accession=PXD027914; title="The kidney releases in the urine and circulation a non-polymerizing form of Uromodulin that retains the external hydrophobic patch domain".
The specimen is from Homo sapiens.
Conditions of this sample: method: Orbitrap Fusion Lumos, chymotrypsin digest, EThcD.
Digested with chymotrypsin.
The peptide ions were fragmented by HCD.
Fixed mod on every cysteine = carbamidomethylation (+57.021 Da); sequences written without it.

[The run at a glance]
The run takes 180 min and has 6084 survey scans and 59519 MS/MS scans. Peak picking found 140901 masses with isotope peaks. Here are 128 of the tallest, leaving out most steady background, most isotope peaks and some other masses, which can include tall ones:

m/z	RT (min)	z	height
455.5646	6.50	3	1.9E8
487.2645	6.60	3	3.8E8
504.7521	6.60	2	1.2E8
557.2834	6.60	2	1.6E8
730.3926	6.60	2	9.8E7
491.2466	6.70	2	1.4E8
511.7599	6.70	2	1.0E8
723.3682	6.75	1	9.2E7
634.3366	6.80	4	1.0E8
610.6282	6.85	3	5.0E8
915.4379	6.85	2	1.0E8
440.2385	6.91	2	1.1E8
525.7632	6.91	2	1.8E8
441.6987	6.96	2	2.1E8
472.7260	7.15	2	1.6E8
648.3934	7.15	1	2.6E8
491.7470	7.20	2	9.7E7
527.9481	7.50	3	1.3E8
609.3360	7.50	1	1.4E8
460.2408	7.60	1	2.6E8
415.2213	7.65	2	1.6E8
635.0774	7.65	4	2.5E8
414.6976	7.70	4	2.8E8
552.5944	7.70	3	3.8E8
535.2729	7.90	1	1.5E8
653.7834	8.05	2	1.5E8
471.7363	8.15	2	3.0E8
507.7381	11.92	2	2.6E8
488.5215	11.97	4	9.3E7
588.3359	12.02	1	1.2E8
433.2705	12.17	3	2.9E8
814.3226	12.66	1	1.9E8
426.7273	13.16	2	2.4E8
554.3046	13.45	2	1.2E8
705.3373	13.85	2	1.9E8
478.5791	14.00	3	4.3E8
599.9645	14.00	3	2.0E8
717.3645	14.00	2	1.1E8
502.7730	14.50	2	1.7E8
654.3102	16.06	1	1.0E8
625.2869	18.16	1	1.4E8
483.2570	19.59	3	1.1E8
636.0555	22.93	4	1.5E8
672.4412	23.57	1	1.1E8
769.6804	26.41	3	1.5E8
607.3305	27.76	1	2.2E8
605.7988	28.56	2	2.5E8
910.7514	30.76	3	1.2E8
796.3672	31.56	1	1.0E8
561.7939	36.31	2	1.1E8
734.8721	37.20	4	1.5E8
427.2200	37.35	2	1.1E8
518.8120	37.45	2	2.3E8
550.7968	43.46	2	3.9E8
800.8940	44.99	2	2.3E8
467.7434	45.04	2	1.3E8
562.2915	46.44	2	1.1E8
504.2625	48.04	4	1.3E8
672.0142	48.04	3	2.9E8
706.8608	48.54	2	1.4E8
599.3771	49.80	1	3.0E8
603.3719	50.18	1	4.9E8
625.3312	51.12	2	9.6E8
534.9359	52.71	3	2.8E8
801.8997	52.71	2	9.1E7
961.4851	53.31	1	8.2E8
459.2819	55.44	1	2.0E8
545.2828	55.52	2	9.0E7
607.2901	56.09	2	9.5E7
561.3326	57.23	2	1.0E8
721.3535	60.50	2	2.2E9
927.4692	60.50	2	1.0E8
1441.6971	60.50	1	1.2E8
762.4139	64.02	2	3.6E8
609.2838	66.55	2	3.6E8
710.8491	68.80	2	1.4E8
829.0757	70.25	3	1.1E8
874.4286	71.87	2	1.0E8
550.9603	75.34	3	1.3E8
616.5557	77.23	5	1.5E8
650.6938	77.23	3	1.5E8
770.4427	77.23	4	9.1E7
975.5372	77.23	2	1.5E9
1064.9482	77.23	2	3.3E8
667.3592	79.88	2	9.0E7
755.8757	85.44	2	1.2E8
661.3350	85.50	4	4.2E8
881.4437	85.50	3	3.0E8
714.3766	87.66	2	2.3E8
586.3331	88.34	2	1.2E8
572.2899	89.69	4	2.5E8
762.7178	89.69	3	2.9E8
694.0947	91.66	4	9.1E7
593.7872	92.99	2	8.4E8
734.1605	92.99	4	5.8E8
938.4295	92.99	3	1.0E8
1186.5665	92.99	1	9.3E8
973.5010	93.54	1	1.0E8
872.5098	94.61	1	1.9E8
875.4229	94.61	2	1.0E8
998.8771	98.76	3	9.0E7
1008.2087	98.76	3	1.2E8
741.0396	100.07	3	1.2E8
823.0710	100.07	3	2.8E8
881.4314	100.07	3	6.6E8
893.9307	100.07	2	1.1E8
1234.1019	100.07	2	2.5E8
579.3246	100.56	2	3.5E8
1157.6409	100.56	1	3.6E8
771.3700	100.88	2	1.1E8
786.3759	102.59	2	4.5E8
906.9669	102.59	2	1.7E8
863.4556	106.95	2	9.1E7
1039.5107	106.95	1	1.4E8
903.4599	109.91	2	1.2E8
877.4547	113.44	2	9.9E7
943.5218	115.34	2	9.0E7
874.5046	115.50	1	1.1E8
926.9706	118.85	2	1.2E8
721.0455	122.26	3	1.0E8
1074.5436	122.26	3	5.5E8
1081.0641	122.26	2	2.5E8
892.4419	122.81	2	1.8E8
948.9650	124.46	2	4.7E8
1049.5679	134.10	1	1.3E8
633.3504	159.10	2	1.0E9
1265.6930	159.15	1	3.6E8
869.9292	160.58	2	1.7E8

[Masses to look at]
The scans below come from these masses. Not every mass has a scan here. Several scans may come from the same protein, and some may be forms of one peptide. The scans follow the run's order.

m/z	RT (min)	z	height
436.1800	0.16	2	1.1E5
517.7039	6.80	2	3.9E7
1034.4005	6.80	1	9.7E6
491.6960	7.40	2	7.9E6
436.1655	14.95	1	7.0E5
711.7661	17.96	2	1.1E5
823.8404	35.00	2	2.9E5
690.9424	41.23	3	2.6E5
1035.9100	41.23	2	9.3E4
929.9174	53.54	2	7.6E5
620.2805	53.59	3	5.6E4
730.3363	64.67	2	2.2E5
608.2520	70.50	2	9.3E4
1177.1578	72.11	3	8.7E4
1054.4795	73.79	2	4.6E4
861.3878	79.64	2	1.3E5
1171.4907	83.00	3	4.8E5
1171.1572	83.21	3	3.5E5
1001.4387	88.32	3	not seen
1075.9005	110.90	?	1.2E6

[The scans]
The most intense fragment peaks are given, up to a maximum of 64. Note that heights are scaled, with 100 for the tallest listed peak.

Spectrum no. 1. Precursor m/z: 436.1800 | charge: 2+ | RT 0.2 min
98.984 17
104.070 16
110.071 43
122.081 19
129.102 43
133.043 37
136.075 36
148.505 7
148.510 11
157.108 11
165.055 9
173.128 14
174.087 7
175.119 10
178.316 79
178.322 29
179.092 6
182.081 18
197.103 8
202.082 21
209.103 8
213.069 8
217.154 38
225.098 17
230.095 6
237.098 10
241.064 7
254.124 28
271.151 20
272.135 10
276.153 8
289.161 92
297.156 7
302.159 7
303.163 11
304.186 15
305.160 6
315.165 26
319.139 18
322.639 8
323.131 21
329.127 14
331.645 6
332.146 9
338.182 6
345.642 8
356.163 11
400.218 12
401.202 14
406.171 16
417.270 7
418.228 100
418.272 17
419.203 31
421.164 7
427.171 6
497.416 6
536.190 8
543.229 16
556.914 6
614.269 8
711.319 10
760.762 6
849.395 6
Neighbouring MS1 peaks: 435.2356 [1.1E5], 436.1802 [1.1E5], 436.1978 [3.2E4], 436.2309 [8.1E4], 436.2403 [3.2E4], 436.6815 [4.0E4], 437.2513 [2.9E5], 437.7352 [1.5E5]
Proposed peptides:
1. CPAHSHY (confident, 98%)
Protein: IgGFc-binding protein (FCGBP, Q9Y6R7)
Peaks accounted for:
| m/z | ion |
|---|---|
| 110.071 | imm(H) |
| 133.043 | a1 |
| 136.075 | imm(Y) |
| 319.139 | y2 |
| 182.081 | y1 |
| 543.229 | y4 |
| 406.171 | y3 |
| 329.127 | b3 |
| 356.163 | y6++ |
| 711.319 | y6 |
| 614.269 | y5 |
| 345.642 | b6++ |
| 230.095 | a2 |
| 427.171 | precursor-H2O++ |

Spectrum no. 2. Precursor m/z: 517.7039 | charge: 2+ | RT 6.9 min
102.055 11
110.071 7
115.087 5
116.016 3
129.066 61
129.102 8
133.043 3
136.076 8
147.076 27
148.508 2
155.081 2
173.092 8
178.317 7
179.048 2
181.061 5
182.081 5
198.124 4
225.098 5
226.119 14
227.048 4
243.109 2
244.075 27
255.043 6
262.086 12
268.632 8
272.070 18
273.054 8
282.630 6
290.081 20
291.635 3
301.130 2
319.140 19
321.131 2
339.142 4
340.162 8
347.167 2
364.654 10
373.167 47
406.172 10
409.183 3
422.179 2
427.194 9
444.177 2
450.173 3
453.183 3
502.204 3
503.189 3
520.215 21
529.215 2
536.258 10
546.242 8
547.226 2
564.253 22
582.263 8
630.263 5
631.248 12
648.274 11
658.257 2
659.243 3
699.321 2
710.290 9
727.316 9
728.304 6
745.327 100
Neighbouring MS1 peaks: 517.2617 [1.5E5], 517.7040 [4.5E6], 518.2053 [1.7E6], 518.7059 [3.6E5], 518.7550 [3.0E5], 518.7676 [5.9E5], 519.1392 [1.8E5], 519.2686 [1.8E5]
Proposed peptides:
1. ECPQNSHY (confident, 99%)
Protein: IgGFc-binding protein (FCGBP, Q9Y6R7)
Peaks accounted for:
| m/z | ion |
|---|---|
| 745.327 | y6 |
| 373.167 | y6++ |
| 564.253 | internal PQNSH |
| 520.215 | y4 |
| 290.081 | b2 |
| 319.140 | y2 |
| 272.070 | b2-H2O |
| 226.119 | internal PQ |
| 631.248 | y5-NH3 |
| 262.086 | a2 |
| 648.274 | y5 |
| 102.055 | a1 |
| 406.172 | y3 |
| 364.654 | y6-NH3++ |
| 427.194 | internal PQNS |
| 727.316 | y6-H2O |
| 340.162 | internal PQN |
| 136.076 | imm(Y) |
| 110.071 | imm(H) |
| 728.304 | y6-NH3 |
| 630.263 | y5-H2O |
| 225.098 | internal SH |
| 182.081 | y1 |
| 339.142 | internal NSH |
| 198.124 | internal PQ-CO |
| 133.043 | imm(C(cam)) |
| 503.189 | y4-NH3 |
| 453.183 | y7++ |
| 502.204 | y4-H2O |
| 321.131 | internal NSH-H2O |
| 301.130 | y2-H2O |
| 444.177 | y7-H2O++ |
| 243.109 | internal QN |

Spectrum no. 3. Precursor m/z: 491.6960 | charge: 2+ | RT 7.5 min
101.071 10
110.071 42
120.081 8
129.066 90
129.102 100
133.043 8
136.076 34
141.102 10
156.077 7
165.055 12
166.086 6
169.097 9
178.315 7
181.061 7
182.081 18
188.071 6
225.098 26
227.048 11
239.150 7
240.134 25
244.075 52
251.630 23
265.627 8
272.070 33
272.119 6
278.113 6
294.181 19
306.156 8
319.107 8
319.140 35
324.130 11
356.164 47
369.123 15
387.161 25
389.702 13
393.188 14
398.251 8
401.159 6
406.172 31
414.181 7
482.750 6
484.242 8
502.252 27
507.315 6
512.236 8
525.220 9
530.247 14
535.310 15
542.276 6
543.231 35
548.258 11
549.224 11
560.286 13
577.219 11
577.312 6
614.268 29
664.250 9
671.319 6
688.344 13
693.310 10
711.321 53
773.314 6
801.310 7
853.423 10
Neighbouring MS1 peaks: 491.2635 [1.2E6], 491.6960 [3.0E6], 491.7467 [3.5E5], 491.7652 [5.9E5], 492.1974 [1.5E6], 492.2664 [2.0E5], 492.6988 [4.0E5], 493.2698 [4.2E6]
Against scan 1, this peptide measures about 111.03 Da heavier. Shared peaks include scan 1's y1, y2, y3, y4, y5, y6 and y6++. Shifted by that mass, divided by the ion's charge: scan 1's b6++ to 401.159 (b7++ here).
Proposed peptides:
1. [Gln->pyro-Glu]-QCPAHSHY (confident, 99%)
Protein: IgGFc-binding protein (FCGBP, Q9Y6R7)
Peaks accounted for:
| m/z | ion |
|---|---|
| 711.321 | y6 |
| 244.075 | a2 |
| 356.164 | y6++ |
| 110.071 | imm(H) |
| 319.140 | y2 |
| 543.231 | y4 |
| 136.076 | imm(Y) |
| 272.070 | b2 |
| 406.172 | y3 |
| 614.268 | y5 |
| 225.098 | internal HS |
| 182.081 | y1 |
| 369.123 | b3 |
| 530.247 | internal PAHSH |
| 393.188 | internal PAHS |
| 577.219 | b5 |
| 549.224 | a5 |
| 141.102 | internal PA-CO |
| 101.071 | imm(Q) |
| 693.310 | y6-H2O |
| 525.220 | y4-H2O |
| 664.250 | b6 |
| 169.097 | internal PA |
| 133.043 | imm(C(cam)) |
| 306.156 | internal PAH |
| 801.310 | b7 |
| 401.159 | b7++ |
| 773.314 | a7 |
| 272.119 | y4++ |

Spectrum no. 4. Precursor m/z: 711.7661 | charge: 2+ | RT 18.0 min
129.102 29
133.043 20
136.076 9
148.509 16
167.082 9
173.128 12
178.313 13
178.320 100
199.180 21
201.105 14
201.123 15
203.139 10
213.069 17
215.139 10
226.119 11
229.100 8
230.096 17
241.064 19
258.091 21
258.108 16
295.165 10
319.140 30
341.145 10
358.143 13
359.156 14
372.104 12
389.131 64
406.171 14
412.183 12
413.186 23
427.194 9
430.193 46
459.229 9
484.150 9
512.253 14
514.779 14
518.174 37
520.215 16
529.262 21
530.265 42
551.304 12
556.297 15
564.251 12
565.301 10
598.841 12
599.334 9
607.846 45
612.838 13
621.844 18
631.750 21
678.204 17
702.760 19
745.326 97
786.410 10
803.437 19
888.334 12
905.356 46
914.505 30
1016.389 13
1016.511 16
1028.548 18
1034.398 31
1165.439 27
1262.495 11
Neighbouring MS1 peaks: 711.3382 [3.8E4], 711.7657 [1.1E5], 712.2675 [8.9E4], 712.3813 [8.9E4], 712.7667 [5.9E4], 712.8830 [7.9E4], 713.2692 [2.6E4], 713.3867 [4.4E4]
Relative to scan 2, this peptide measures about 388.12 Da heavier. Shared peaks include that scan's y2, y3, y4 and y6. Moved by the same mass: that scan's b2 to 678.204 (b5 here).
Proposed peptides:
1. CPMECPQNSHY (confident, 99%)
Protein: IgGFc-binding protein (FCGBP, Q9Y6R7)
Peaks accounted for:
| m/z | ion |
|---|---|
| 745.326 | y6 |
| 389.131 | b3 |
| 905.356 | y7 |
| 518.174 | b4 |
| 1034.398 | y8 |
| 319.140 | y2 |
| 1165.439 | y9 |
| 631.750 | y10++ |
| 258.091 | b2 |
| 133.043 | a1 |
| 702.760 | precursor-H2O++ |
| 230.096 | a2 |
| 678.204 | b5 |
| 520.215 | y4 |
| 406.171 | y3 |
| 358.143 | internal PME |
| 1016.389 | y8-H2O |
| 888.334 | y7-NH3 |
| 564.251 | internal PQNSH |
| 1262.495 | y10 |
| 136.076 | imm(Y) |
| 427.194 | internal PQNS |

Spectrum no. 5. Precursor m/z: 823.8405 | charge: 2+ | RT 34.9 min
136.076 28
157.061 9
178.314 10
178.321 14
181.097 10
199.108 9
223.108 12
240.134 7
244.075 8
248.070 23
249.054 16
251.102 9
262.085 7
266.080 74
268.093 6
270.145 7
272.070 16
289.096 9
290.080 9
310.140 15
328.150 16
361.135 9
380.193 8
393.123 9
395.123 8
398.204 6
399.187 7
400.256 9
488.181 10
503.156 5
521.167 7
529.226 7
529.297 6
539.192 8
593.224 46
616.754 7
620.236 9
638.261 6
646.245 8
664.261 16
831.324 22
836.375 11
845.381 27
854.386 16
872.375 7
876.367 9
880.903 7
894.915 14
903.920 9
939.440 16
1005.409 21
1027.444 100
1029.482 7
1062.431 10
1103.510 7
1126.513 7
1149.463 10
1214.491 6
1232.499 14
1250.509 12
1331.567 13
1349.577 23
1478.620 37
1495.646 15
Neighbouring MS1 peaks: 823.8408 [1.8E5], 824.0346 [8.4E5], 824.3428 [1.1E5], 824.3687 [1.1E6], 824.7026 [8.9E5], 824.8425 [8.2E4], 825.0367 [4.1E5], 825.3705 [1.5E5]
Proposed peptides:
1. SGDTCVPVGQCGCLH (probable, 90%)
Protein: IgGFc-binding protein (FCGBP, Q9Y6R7)
Peaks accounted for:
| m/z | ion |
|---|---|
| 1027.444 | y9 |
| 831.324 | y7 |
| 361.135 | b4 |
| 620.236 | b6 |
| 646.245 | y5 |
| 1126.513 | y10 |
| 521.167 | b5 |
| 503.156 | b5-H2O |

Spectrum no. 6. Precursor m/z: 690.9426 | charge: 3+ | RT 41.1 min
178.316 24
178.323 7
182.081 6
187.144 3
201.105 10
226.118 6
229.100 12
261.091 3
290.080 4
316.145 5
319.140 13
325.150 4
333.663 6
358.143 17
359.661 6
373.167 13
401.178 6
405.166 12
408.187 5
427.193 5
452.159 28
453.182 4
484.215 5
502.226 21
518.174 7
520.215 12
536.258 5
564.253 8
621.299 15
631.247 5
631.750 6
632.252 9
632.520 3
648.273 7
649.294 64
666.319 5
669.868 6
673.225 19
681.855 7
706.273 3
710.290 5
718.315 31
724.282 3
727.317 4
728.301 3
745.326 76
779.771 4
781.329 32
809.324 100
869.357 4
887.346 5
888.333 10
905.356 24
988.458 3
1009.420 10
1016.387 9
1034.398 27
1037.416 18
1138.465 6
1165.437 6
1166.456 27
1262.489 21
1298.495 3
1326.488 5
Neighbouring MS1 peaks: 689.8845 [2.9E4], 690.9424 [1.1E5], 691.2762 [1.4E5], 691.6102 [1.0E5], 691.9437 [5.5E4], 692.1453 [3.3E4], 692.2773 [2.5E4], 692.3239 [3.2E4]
Against scan 4, the neutral mass is about 648.29 Da heavier. Shared peaks include scan 4's y2, y4, y6, y7, y8, y9, y10 and y10++. Moved by the same mass: scan 4's b3 to 1037.416 (b8 here), b4 to 1166.456 (b9 here), b5 to 1326.488 (b10 here).
Proposed peptides:
1. RN[Deamidated]ETFCPMECPQNSHY (confident, 98%)
Protein: IgGFc-binding protein (FCGBP, Q9Y6R7)
Peaks accounted for:
| m/z | ion |
|---|---|
| 809.324 | b6 |
| 745.326 | y6 |
| 649.294 | b5 |
| 781.329 | a6 |
| 1166.456 | b9 |
| 1034.398 | y8 |
| 905.356 | y7 |
| 1262.489 | y10 |
| 502.226 | b4 |
| 1037.416 | b8 |
| 358.143 | internal PME |
| 621.299 | a5 |
| 319.140 | y2 |
| 373.167 | y6++ |
| 229.100 | internal PM |
| 520.215 | y4 |
| 405.166 | b6++ |
| 888.333 | y7-NH3 |
| 201.105 | internal PM-CO |
| 1009.420 | a8 |
| 1016.387 | y8-H2O |
| 632.252 | y10++ isotope |
| 564.253 | internal PQNSH |
| 518.174 | internal CPME |
| 648.273 | y5 |
| 1165.437 | y9 |
| 1138.465 | a9 |
| 182.081 | y1 |
| 226.118 | internal PQ |
| 401.178 | b3 |
| 631.750 | y10++ |
| 316.145 | b5-H2O++ |
| 631.247 | y5-NH3 |
| 427.193 | internal PQNS |
| 1326.488 | b10 |
| 887.346 | y7-H2O |
| 484.215 | b4-H2O |
| 325.150 | b5++ |
| 727.317 | y6-H2O |
| 453.182 | y7++ |
| 290.080 | internal EC |
| 1298.495 | a10 |
| 261.091 | internal ME |
| 728.301 | y6-NH3 |

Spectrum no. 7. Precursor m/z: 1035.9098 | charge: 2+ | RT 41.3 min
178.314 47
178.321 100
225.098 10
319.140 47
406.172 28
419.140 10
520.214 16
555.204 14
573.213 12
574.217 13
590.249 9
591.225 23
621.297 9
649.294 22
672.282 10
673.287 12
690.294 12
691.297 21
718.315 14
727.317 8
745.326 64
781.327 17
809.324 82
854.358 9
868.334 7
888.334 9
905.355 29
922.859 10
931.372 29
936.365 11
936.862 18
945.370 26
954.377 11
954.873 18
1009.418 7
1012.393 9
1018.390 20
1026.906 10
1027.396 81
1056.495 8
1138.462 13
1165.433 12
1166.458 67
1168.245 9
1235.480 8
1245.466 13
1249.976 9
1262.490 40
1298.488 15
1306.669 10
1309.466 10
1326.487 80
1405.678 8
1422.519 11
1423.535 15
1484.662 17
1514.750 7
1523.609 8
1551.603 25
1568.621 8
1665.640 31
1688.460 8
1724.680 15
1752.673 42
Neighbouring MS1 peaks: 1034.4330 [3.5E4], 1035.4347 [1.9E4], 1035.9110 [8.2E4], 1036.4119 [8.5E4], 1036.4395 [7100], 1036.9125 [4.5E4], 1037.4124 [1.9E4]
The same neutral mass as scan 6, at another charge and at about the same time. The peaks in common include scan 6's b9, b10, y2, y4, y6, y7, y9 and y10.
Proposed peptides:
1. RN[Deamidated]ETFCPMECPQNSHY (probable, 95%)
Protein: IgGFc-binding protein (FCGBP, Q9Y6R7)
Peaks accounted for:
| m/z | ion |
|---|---|
| 809.324 | b6 |
| 1027.396 | precursor-NH3++ |
| 1326.487 | b10 |
| 1166.458 | b9 |
| 745.326 | y6 |
| 319.140 | y2 |
| 1752.673 | b14 |
| 1262.490 | y10 |
| 1665.640 | b13 |
| 905.355 | y7 |
| 406.172 | y3 |
| 945.370 | b15++ |
| 1551.603 | b12 |
| 649.294 | b5 |
| 936.862 | b15-NH3++ |
| 781.327 | a6 |
| 520.214 | y4 |
| 1298.488 | a10 |
| 1724.680 | a14 |
| 1423.535 | b11 |
| 1138.462 | a9 |
| 574.217 | y9-H2O++ |
| 1245.466 | y10-NH3 |
| 1165.433 | y9 |
| 1422.519 | y11 |
| 936.365 | b15-H2O++ |
| 225.098 | internal SH |
| 1026.906 | precursor-H2O++ |
| 1309.466 | b10-NH3 |
| 888.334 | y7-NH3 |
| 621.297 | a5 |
| 1523.609 | a12 |
| 727.317 | y6-H2O |
| 868.334 | b14-NH3++ |

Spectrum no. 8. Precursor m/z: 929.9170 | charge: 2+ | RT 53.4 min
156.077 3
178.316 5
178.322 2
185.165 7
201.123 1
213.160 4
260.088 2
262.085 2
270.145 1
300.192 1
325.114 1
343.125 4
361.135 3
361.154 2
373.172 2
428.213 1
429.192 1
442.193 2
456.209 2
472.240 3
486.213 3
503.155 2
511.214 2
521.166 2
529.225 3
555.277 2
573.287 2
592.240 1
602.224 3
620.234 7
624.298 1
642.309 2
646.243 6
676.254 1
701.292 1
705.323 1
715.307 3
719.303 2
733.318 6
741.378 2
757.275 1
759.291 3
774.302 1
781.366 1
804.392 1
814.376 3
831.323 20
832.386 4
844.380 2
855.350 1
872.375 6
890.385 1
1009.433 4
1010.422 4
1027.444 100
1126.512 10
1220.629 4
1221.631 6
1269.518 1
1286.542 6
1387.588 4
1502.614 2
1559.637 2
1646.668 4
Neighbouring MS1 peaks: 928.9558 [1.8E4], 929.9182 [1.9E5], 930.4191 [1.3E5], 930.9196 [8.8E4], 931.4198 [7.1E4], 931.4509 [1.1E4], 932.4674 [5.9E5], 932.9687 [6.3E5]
Compared with scan 5, this peptide measures about 212.15 Da heavier. Shared peaks include that scan's y5, y7, y9 and y10. Shifted by that mass: scan 5's b4 to 573.287 (b6 here), b5 to 733.318 (b7 here), b6 to 832.386 (b8 here).
Proposed peptides:
1. VLSGDTCVPVGQCGCLH (confident, 99%)
Protein: IgGFc-binding protein (FCGBP, Q9Y6R7)
Peaks accounted for:
| m/z | ion |
|---|---|
| 1027.444 | y9 |
| 831.323 | y7 |
| 1126.512 | y10 |
| 185.165 | a2 |
| 646.243 | y5 |
| 1286.542 | y11 |
| 733.318 | b7 |
| 1387.588 | y12 |
| 1646.668 | y15 |
| 213.160 | b2 |
| 1010.422 | y9-NH3 |
| 832.386 | b8 |
| 156.077 | y1 |
| 486.213 | y4 |
| 715.307 | b7-H2O |
| 814.376 | b8-H2O |
| 361.135 | internal SGDT |
| 472.240 | b5 |
| 361.154 | internal TCV |
| 1559.637 | y14 |
| 373.172 | internal LSGD |
| 573.287 | b6 |
| 555.277 | b6-H2O |
| 1502.614 | y13 |
| 262.085 | internal TC |
| 260.088 | internal SGD |
| 804.392 | a8 |
| 705.323 | a7 |
| 757.275 | y6-NH3 |
| 774.302 | y6 |
| 429.192 | y3 |
| 201.123 | internal LS |
| 300.192 | b3 |
| 1269.518 | y11-NH3 |

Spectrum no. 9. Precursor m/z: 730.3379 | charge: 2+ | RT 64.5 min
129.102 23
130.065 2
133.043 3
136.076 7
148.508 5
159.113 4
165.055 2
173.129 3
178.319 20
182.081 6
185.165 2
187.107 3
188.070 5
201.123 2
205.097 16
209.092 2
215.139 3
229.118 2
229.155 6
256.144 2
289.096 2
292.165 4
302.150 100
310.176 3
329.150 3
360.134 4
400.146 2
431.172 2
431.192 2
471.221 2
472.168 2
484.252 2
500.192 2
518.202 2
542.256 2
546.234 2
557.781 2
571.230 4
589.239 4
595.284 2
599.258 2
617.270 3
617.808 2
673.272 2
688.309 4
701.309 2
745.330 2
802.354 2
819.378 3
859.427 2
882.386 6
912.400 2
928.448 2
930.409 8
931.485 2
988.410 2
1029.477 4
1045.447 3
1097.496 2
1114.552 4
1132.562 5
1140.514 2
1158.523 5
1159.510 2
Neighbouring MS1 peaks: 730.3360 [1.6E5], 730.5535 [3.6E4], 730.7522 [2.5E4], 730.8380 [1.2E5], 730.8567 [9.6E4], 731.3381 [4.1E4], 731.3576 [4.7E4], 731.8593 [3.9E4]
Proposed peptides:
1. VSACQAAGGQVEPW (confident, 99%)
Protein: IgGFc-binding protein (FCGBP, Q9Y6R7)
Peaks accounted for:
| m/z | ion |
|---|---|
| 302.150 | y2 |
| 205.097 | y1 |
| 930.409 | b10 |
| 1158.523 | b12 |
| 688.309 | b7 |
| 159.113 | a2 |
| 360.134 | internal ACQ |
| 1029.477 | b11 |
| 187.107 | b2 |
| 617.270 | b6 |
| 133.043 | imm(C(cam)) |
| 431.192 | y3 |
| 599.258 | b6-H2O |
| 201.123 | internal VE-CO |
| 1140.514 | b12-H2O |
| 745.330 | b8 |
| 912.400 | b10-H2O |
| 431.172 | internal ACQA |
| 229.118 | internal VE |
| 802.354 | b9 |
| 289.096 | internal CQ |
| 546.234 | b5 |

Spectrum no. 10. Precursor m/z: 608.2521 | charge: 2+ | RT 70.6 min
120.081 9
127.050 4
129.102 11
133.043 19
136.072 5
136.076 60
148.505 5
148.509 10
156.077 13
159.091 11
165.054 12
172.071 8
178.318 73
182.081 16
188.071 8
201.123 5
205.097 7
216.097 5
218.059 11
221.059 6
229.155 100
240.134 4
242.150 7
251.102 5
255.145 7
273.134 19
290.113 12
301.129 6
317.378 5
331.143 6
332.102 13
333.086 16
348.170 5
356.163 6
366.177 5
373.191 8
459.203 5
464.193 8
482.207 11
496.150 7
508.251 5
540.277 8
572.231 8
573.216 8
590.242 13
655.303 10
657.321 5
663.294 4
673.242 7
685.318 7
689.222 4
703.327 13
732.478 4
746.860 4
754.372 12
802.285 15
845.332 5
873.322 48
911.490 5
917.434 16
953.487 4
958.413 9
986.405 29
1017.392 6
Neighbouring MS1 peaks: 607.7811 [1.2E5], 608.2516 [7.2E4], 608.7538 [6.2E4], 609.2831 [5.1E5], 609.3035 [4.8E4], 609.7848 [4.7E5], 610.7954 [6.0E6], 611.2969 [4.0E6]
Proposed peptides:
1. QLMCGLCGNY (confident, 99%)
Protein: IgGFc-binding protein (FCGBP, Q9Y6R7)
Peaks accounted for:
| m/z | ion |
|---|---|
| 136.076 | imm(Y) |
| 133.043 | imm(C(cam)) |
| 182.081 | y1 |
| 703.327 | b6 |
| 590.242 | b5 |
| 332.102 | internal CGN |
| 572.231 | b5-H2O |
| 573.216 | b5-NH3 |
| 373.191 | b3 |
| 242.150 | b2 |
| 685.318 | b6-H2O |
| 496.150 | y4-NH3 |
| 331.143 | internal CGL |
| 356.163 | b3-NH3 |
| 1017.392 | b9-NH3 |

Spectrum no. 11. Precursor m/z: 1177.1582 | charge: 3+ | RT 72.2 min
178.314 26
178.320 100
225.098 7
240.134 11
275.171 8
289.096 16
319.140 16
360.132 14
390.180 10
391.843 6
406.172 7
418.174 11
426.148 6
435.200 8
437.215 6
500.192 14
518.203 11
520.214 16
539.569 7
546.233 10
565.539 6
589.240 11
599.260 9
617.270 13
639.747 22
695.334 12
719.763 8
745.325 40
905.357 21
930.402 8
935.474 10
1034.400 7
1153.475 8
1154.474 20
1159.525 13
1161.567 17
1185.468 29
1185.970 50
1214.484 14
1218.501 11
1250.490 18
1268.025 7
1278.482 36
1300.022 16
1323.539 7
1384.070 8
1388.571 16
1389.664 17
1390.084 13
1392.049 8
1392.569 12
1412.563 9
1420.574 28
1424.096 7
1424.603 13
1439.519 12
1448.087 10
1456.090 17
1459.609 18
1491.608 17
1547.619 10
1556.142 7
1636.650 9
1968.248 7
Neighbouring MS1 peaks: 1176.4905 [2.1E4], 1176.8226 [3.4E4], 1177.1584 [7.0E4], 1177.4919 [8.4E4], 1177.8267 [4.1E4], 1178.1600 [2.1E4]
Proposed peptides:
1. VSACQAAGGQVEPWRN[Deamidated]ETFCPM[Oxidation]ECPQNSHY picked at isotope +2 (probable, 90%)
Protein: IgGFc-binding protein (FCGBP, Q9Y6R7)
Peaks accounted for:
| m/z | ion |
|---|---|
| 1185.970 | y18++ isotope |
| 745.325 | b8 |
| 1278.482 | y10 |
| 1185.468 | y18++ |
| 1420.574 | y23++ |
| 639.747 | y10++ |
| 905.357 | y7 |
| 1459.609 | y25-CH4SO++ |
| 1456.090 | y24++ |
| 1491.608 | y25++ |
| 520.214 | y4 |
| 1388.571 | y23-CH4SO++ |
| 319.140 | y2 |
| 500.192 | internal CPQN |
| 1214.484 | y10-CH4SO |
| 360.132 | internal ACQ |
| 1424.603 | y24-CH4SO++ isotope |
| 617.270 | b6 |
| 418.174 | b4 |
| 240.134 | b3-H2O |
| 546.233 | b5 |
| 390.180 | a4 |
| 599.260 | b6-H2O |
| 1153.475 | y18-CH4SO++ |
| 719.763 | y11++ |
| 930.402 | b10 |
| 1034.400 | y8 |
| 1424.096 | y24-CH4SO++ |
| 406.172 | y3 |

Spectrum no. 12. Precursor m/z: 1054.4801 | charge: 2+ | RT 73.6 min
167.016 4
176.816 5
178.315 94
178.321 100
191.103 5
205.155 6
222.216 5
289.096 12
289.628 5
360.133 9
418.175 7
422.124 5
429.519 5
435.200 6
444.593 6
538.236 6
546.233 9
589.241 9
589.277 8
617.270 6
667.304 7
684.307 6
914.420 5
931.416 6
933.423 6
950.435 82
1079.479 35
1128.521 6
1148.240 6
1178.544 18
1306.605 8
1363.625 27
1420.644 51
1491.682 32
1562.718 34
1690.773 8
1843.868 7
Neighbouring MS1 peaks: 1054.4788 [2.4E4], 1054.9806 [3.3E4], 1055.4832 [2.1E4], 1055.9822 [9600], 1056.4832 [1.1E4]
Relative to scan 9, the neutral mass is about 648.28 Da heavier. The peaks in common include that scan's b5 and b6. Shifted by that mass: scan 9's y2 to 950.435 (y7 here), y3 to 1079.479 (y8 here).
Proposed peptides:
1. VSACQAAGGQVEPWRN[Deamidated]ETF (probable, 95%)
Protein: IgGFc-binding protein (FCGBP, Q9Y6R7)
Peaks accounted for:
| m/z | ion |
|---|---|
| 950.435 | y7 |
| 1420.644 | y12 |
| 1079.479 | y8 |
| 1562.718 | y14 |
| 1491.682 | y13 |
| 1363.625 | y11 |
| 1178.544 | y9 |
| 289.096 | internal CQ |
| 546.233 | b5 |
| 360.133 | internal ACQ |
| 589.277 | a6 |
| 1306.605 | y10 |
| 1690.773 | y15 |
| 667.304 | y5 |
| 418.175 | b4 |
| 684.307 | internal PWRN[Deamidated]E |
| 617.270 | b6 |

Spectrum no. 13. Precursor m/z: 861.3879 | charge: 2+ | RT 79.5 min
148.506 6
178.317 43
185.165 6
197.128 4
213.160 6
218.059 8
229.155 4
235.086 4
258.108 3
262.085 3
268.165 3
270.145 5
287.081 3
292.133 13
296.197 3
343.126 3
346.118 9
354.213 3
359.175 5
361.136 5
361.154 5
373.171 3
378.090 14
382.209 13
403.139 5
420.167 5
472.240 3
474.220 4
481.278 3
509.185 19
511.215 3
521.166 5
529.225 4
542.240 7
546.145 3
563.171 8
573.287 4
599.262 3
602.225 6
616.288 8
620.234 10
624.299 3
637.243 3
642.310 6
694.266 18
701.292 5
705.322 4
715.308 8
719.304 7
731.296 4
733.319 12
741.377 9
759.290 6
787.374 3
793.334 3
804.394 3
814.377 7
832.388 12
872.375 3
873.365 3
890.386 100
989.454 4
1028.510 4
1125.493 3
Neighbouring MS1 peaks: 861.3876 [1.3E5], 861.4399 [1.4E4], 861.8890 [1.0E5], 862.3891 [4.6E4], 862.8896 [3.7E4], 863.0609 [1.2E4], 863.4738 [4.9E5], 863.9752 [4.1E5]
Relative to scan 8, the neutral mass is about 137.06 Da lighter. The peaks in common include that scan's b2, b5, b6, b7 and b8. Shifted by that mass: scan 8's y3 to 292.133 (y2 here), y5 to 509.185 (y4 here), y6 to 637.243 (y5 here), y7 to 694.266 (y6 here), y9 to 890.386 (y8 here).
Proposed peptides:
1. VLSGDTCVPVGQCGCL (confident, 99%)
Protein: IgGFc-binding protein (FCGBP, Q9Y6R7)
Peaks accounted for:
| m/z | ion |
|---|---|
| 890.386 | y8 |
| 509.185 | y4 |
| 694.266 | y6 |
| 378.090 | internal CGC |
| 292.133 | y2 |
| 382.209 | internal PVGQ |
| 733.319 | b7 |
| 832.388 | b8 |
| 346.118 | internal GQC |
| 218.059 | internal CG |
| 715.308 | b7-H2O |
| 542.240 | internal PVGQC |
| 814.377 | b8-H2O |
| 185.165 | a2 |
| 213.160 | b2 |
| 361.136 | internal SGDT |
| 361.154 | internal TCV |
| 403.139 | internal GQCG |
| 573.287 | b6 |
| 989.454 | y9 |
| 1028.510 | b10 |
| 197.128 | internal VP |
| 705.322 | a7 |
| 373.171 | internal LSGD |
| 472.240 | b5 |
| 599.262 | internal PVGQCG |
| 262.085 | internal TC |
| 804.394 | a8 |
| 873.365 | y8-NH3 |
| 793.334 | y7 |
| 296.197 | internal VPV |
| 637.243 | y5 |

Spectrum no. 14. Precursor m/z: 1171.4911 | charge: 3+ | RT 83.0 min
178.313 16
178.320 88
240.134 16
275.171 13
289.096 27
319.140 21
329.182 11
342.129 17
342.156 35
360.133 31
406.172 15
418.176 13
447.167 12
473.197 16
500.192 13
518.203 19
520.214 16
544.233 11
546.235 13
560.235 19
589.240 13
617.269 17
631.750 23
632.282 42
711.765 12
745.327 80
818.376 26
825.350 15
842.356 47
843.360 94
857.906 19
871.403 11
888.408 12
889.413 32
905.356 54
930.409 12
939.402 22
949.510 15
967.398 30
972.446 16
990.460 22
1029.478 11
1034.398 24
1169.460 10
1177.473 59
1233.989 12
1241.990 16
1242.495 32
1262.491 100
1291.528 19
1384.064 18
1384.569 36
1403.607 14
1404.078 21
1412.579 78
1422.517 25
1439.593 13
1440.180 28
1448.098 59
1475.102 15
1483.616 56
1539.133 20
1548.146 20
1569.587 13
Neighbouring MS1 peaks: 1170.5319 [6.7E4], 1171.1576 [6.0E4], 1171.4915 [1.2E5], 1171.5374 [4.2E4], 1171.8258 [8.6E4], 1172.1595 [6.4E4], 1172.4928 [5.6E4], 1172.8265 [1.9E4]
Proposed peptides:
1. VSACQAAGGQVEPWRN[Deamidated]ETFCPMECPQNSHY picked at isotope +1 (probable, 90%)
Protein: IgGFc-binding protein (FCGBP, Q9Y6R7)
Peaks accounted for:
| m/z | ion |
|---|---|
| 1262.491 | y10 |
| 745.327 | b8 |
| 1412.579 | y23++ |
| 1177.473 | y18++ |
| 1448.098 | y24++ |
| 1483.616 | y25++ |
| 905.356 | y7 |
| 1384.569 | b24++ isotope |
| 1242.495 | y19++ isotope |
| 360.133 | internal ACQ |
| 289.096 | internal CQ |
| 1422.517 | y11 |
| 1034.398 | y8 |
| 631.750 | y10++ |
| 1404.078 | y23-NH3++ |
| 319.140 | y2 |
| 1539.133 | y26-NH3++ |
| 1291.528 | y20++ |
| 1384.064 | b24++ |
| 617.269 | b6 |
| 520.214 | y4 |
| 1241.990 | y19++ |
| 240.134 | b3-H2O |
| 1475.102 | y25-NH3++ |
| 406.172 | y3 |
| 1439.593 | y24-NH3++ |
| 500.192 | internal CPQN |
| 1569.587 | y12 |
| 546.235 | b5 |
| 418.176 | b4 |
| 930.409 | b10 |
| 711.765 | y11++ |
| 447.167 | internal SACQ |
| 1029.478 | b11 |

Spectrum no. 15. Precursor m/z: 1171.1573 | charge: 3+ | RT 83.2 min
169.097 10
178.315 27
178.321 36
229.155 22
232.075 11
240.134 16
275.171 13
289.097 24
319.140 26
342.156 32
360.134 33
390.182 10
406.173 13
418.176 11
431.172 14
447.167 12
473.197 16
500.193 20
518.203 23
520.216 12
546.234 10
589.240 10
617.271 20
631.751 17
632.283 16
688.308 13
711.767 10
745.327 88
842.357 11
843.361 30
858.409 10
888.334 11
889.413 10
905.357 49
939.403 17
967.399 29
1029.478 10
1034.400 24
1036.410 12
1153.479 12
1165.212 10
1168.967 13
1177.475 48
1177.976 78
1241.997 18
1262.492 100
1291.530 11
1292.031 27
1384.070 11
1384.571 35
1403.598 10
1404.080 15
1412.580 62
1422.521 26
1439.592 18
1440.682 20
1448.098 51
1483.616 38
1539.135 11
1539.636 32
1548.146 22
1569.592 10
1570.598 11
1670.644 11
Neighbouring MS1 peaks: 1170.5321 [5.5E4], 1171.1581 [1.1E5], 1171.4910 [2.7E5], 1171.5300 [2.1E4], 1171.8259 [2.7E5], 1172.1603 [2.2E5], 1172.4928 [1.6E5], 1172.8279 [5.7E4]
Against scan 12, the neutral mass is about 1403.50 Da heavier. Shared peaks include that scan's b4, b5 and b6.
Proposed peptides:
1. VSACQAAGGQVEPWRN[Deamidated]ETFCPMECPQNSHY (probable, 90%)
Protein: IgGFc-binding protein (FCGBP, Q9Y6R7)
Peaks accounted for:
| m/z | ion |
|---|---|
| 1262.492 | y10 |
| 745.327 | b8 |
| 1177.976 | y18++ isotope |
| 1412.580 | y23++ |
| 1448.098 | y24++ |
| 905.357 | y7 |
| 1177.475 | y18++ |
| 1483.616 | y25++ |
| 1384.571 | b24++ isotope |
| 360.134 | internal ACQ |
| 1539.636 | y26-NH3++ isotope |
| 1292.031 | y20++ isotope |
| 319.140 | y2 |
| 1422.521 | y11 |
| 1034.400 | y8 |
| 289.097 | internal CQ |
| 617.271 | b6 |
| 500.193 | internal CPQN |
| 1241.997 | y19++ |
| 1439.592 | y24-NH3++ |
| 631.751 | y10++ |
| 240.134 | b3-H2O |
| 1404.080 | y23-NH3++ |
| 431.172 | internal ACQA |
| 688.308 | b7 |
| 406.173 | y3 |
| 1168.967 | y18-NH3++ |
| 447.167 | internal SACQ |
| 520.216 | y4 |
| 1384.070 | b24++ |
| 418.176 | b4 |
| 1670.644 | y13 |
| 1539.135 | y26-NH3++ |
| 888.334 | y7-NH3 |
| 1291.530 | y20++ |
| 232.075 | internal AC |
| 1570.598 | y12 isotope |
| 390.182 | a4 |
| 711.767 | y11++ |
| 1029.478 | b11 |
| 169.097 | b2-H2O |
| 1569.592 | y12 |
| 546.234 | b5 |

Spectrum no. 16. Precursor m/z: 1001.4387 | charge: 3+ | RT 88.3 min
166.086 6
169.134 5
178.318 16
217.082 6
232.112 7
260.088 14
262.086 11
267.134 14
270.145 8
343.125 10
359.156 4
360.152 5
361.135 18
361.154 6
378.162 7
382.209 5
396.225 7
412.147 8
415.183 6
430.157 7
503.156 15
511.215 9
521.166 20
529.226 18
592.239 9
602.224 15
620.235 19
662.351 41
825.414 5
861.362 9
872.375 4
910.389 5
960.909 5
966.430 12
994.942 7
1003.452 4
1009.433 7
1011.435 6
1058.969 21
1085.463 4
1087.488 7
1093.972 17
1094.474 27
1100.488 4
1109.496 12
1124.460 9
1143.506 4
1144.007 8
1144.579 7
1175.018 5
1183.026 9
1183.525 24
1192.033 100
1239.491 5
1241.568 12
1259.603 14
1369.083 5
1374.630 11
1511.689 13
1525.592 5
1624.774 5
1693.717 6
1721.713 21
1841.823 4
Against scan 5, this peptide measures about 1355.63 Da heavier. Shared peaks include that scan's b4, b5 and b6.
Proposed peptides:
1. SGDTCVPVGQCGCLHDDRYYPLGQTF (confident, 99%)
Protein: IgGFc-binding protein (FCGBP, Q9Y6R7)
Peaks accounted for:
| m/z | ion |
|---|---|
| 1192.033 | y20++ |
| 662.351 | y6 |
| 1094.474 | y18++ isotope |
| 1183.525 | y20-NH3++ |
| 521.166 | b5 |
| 620.235 | b6 |
| 361.135 | b4 |
| 1093.972 | y18++ |
| 503.156 | b5-H2O |
| 602.224 | b6-H2O |
| 1259.603 | y10 |
| 260.088 | b3 |
| 267.134 | y2 |
| 1511.689 | y12 |
| 1241.568 | y21++ |
| 1374.630 | y11 |
| 262.086 | internal TC |
| 343.125 | b4-H2O |
| 1183.026 | y20-H2O++ |
| 592.239 | a6 |
| 1144.007 | y19++ isotope |
| 1144.579 | y9 |
| 378.162 | y3-NH3 |
| 396.225 | internal PLGQ |
| 217.082 | internal DT |
| 166.086 | y1 |
| 361.154 | internal TCV |
| 382.209 | internal PVGQ |
| 825.414 | y7 |
| 1624.774 | y13 |
| 1841.823 | y15 |
| 1085.463 | y18-NH3++ |
| 1143.506 | y19++ |

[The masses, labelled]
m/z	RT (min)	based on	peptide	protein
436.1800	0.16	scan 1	CPAHSHY	FCGBP
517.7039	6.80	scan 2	ECPQNSHY	FCGBP
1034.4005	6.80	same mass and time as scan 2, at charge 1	ECPQNSHY	FCGBP
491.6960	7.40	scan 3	[Gln->pyro-Glu]-QCPAHSHY	FCGBP
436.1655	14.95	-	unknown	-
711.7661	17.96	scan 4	CPMECPQNSHY	FCGBP
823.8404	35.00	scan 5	SGDTCVPVGQCGCLH	FCGBP
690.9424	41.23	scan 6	RN[Deamidated]ETFCPMECPQNSHY	FCGBP
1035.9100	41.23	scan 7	RN[Deamidated]ETFCPMECPQNSHY	FCGBP
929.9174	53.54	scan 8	VLSGDTCVPVGQCGCLH	FCGBP
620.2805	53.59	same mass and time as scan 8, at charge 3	VLSGDTCVPVGQCGCLH	FCGBP
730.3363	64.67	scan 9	VSACQAAGGQVEPW	FCGBP
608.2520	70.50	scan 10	QLMCGLCGNY	FCGBP
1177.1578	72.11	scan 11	VSACQAAGGQVEPWRN[Deamidated]ETFCPM[Oxidation]ECPQNSHY picked at isotope +2	FCGBP
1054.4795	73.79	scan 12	VSACQAAGGQVEPWRN[Deamidated]ETF	FCGBP
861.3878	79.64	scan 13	VLSGDTCVPVGQCGCL	FCGBP
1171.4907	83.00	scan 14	VSACQAAGGQVEPWRN[Deamidated]ETFCPMECPQNSHY picked at isotope +1	FCGBP
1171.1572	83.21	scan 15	VSACQAAGGQVEPWRN[Deamidated]ETFCPMECPQNSHY	FCGBP
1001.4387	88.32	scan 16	SGDTCVPVGQCGCLHDDRYYPLGQTF	FCGBP
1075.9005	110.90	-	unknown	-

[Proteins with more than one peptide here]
- Scans 1, 2, 3, 4, 5, 6, 7, 8, 9, 10, 11, 12, 13, 14, 15 and 16: 13 peptides of IgGFc-binding protein (FCGBP, Q9Y6R7). These scans cover residues 2336-2343, 2378-2405, 2585-2594 and 2710-2739 of its 5405 residues.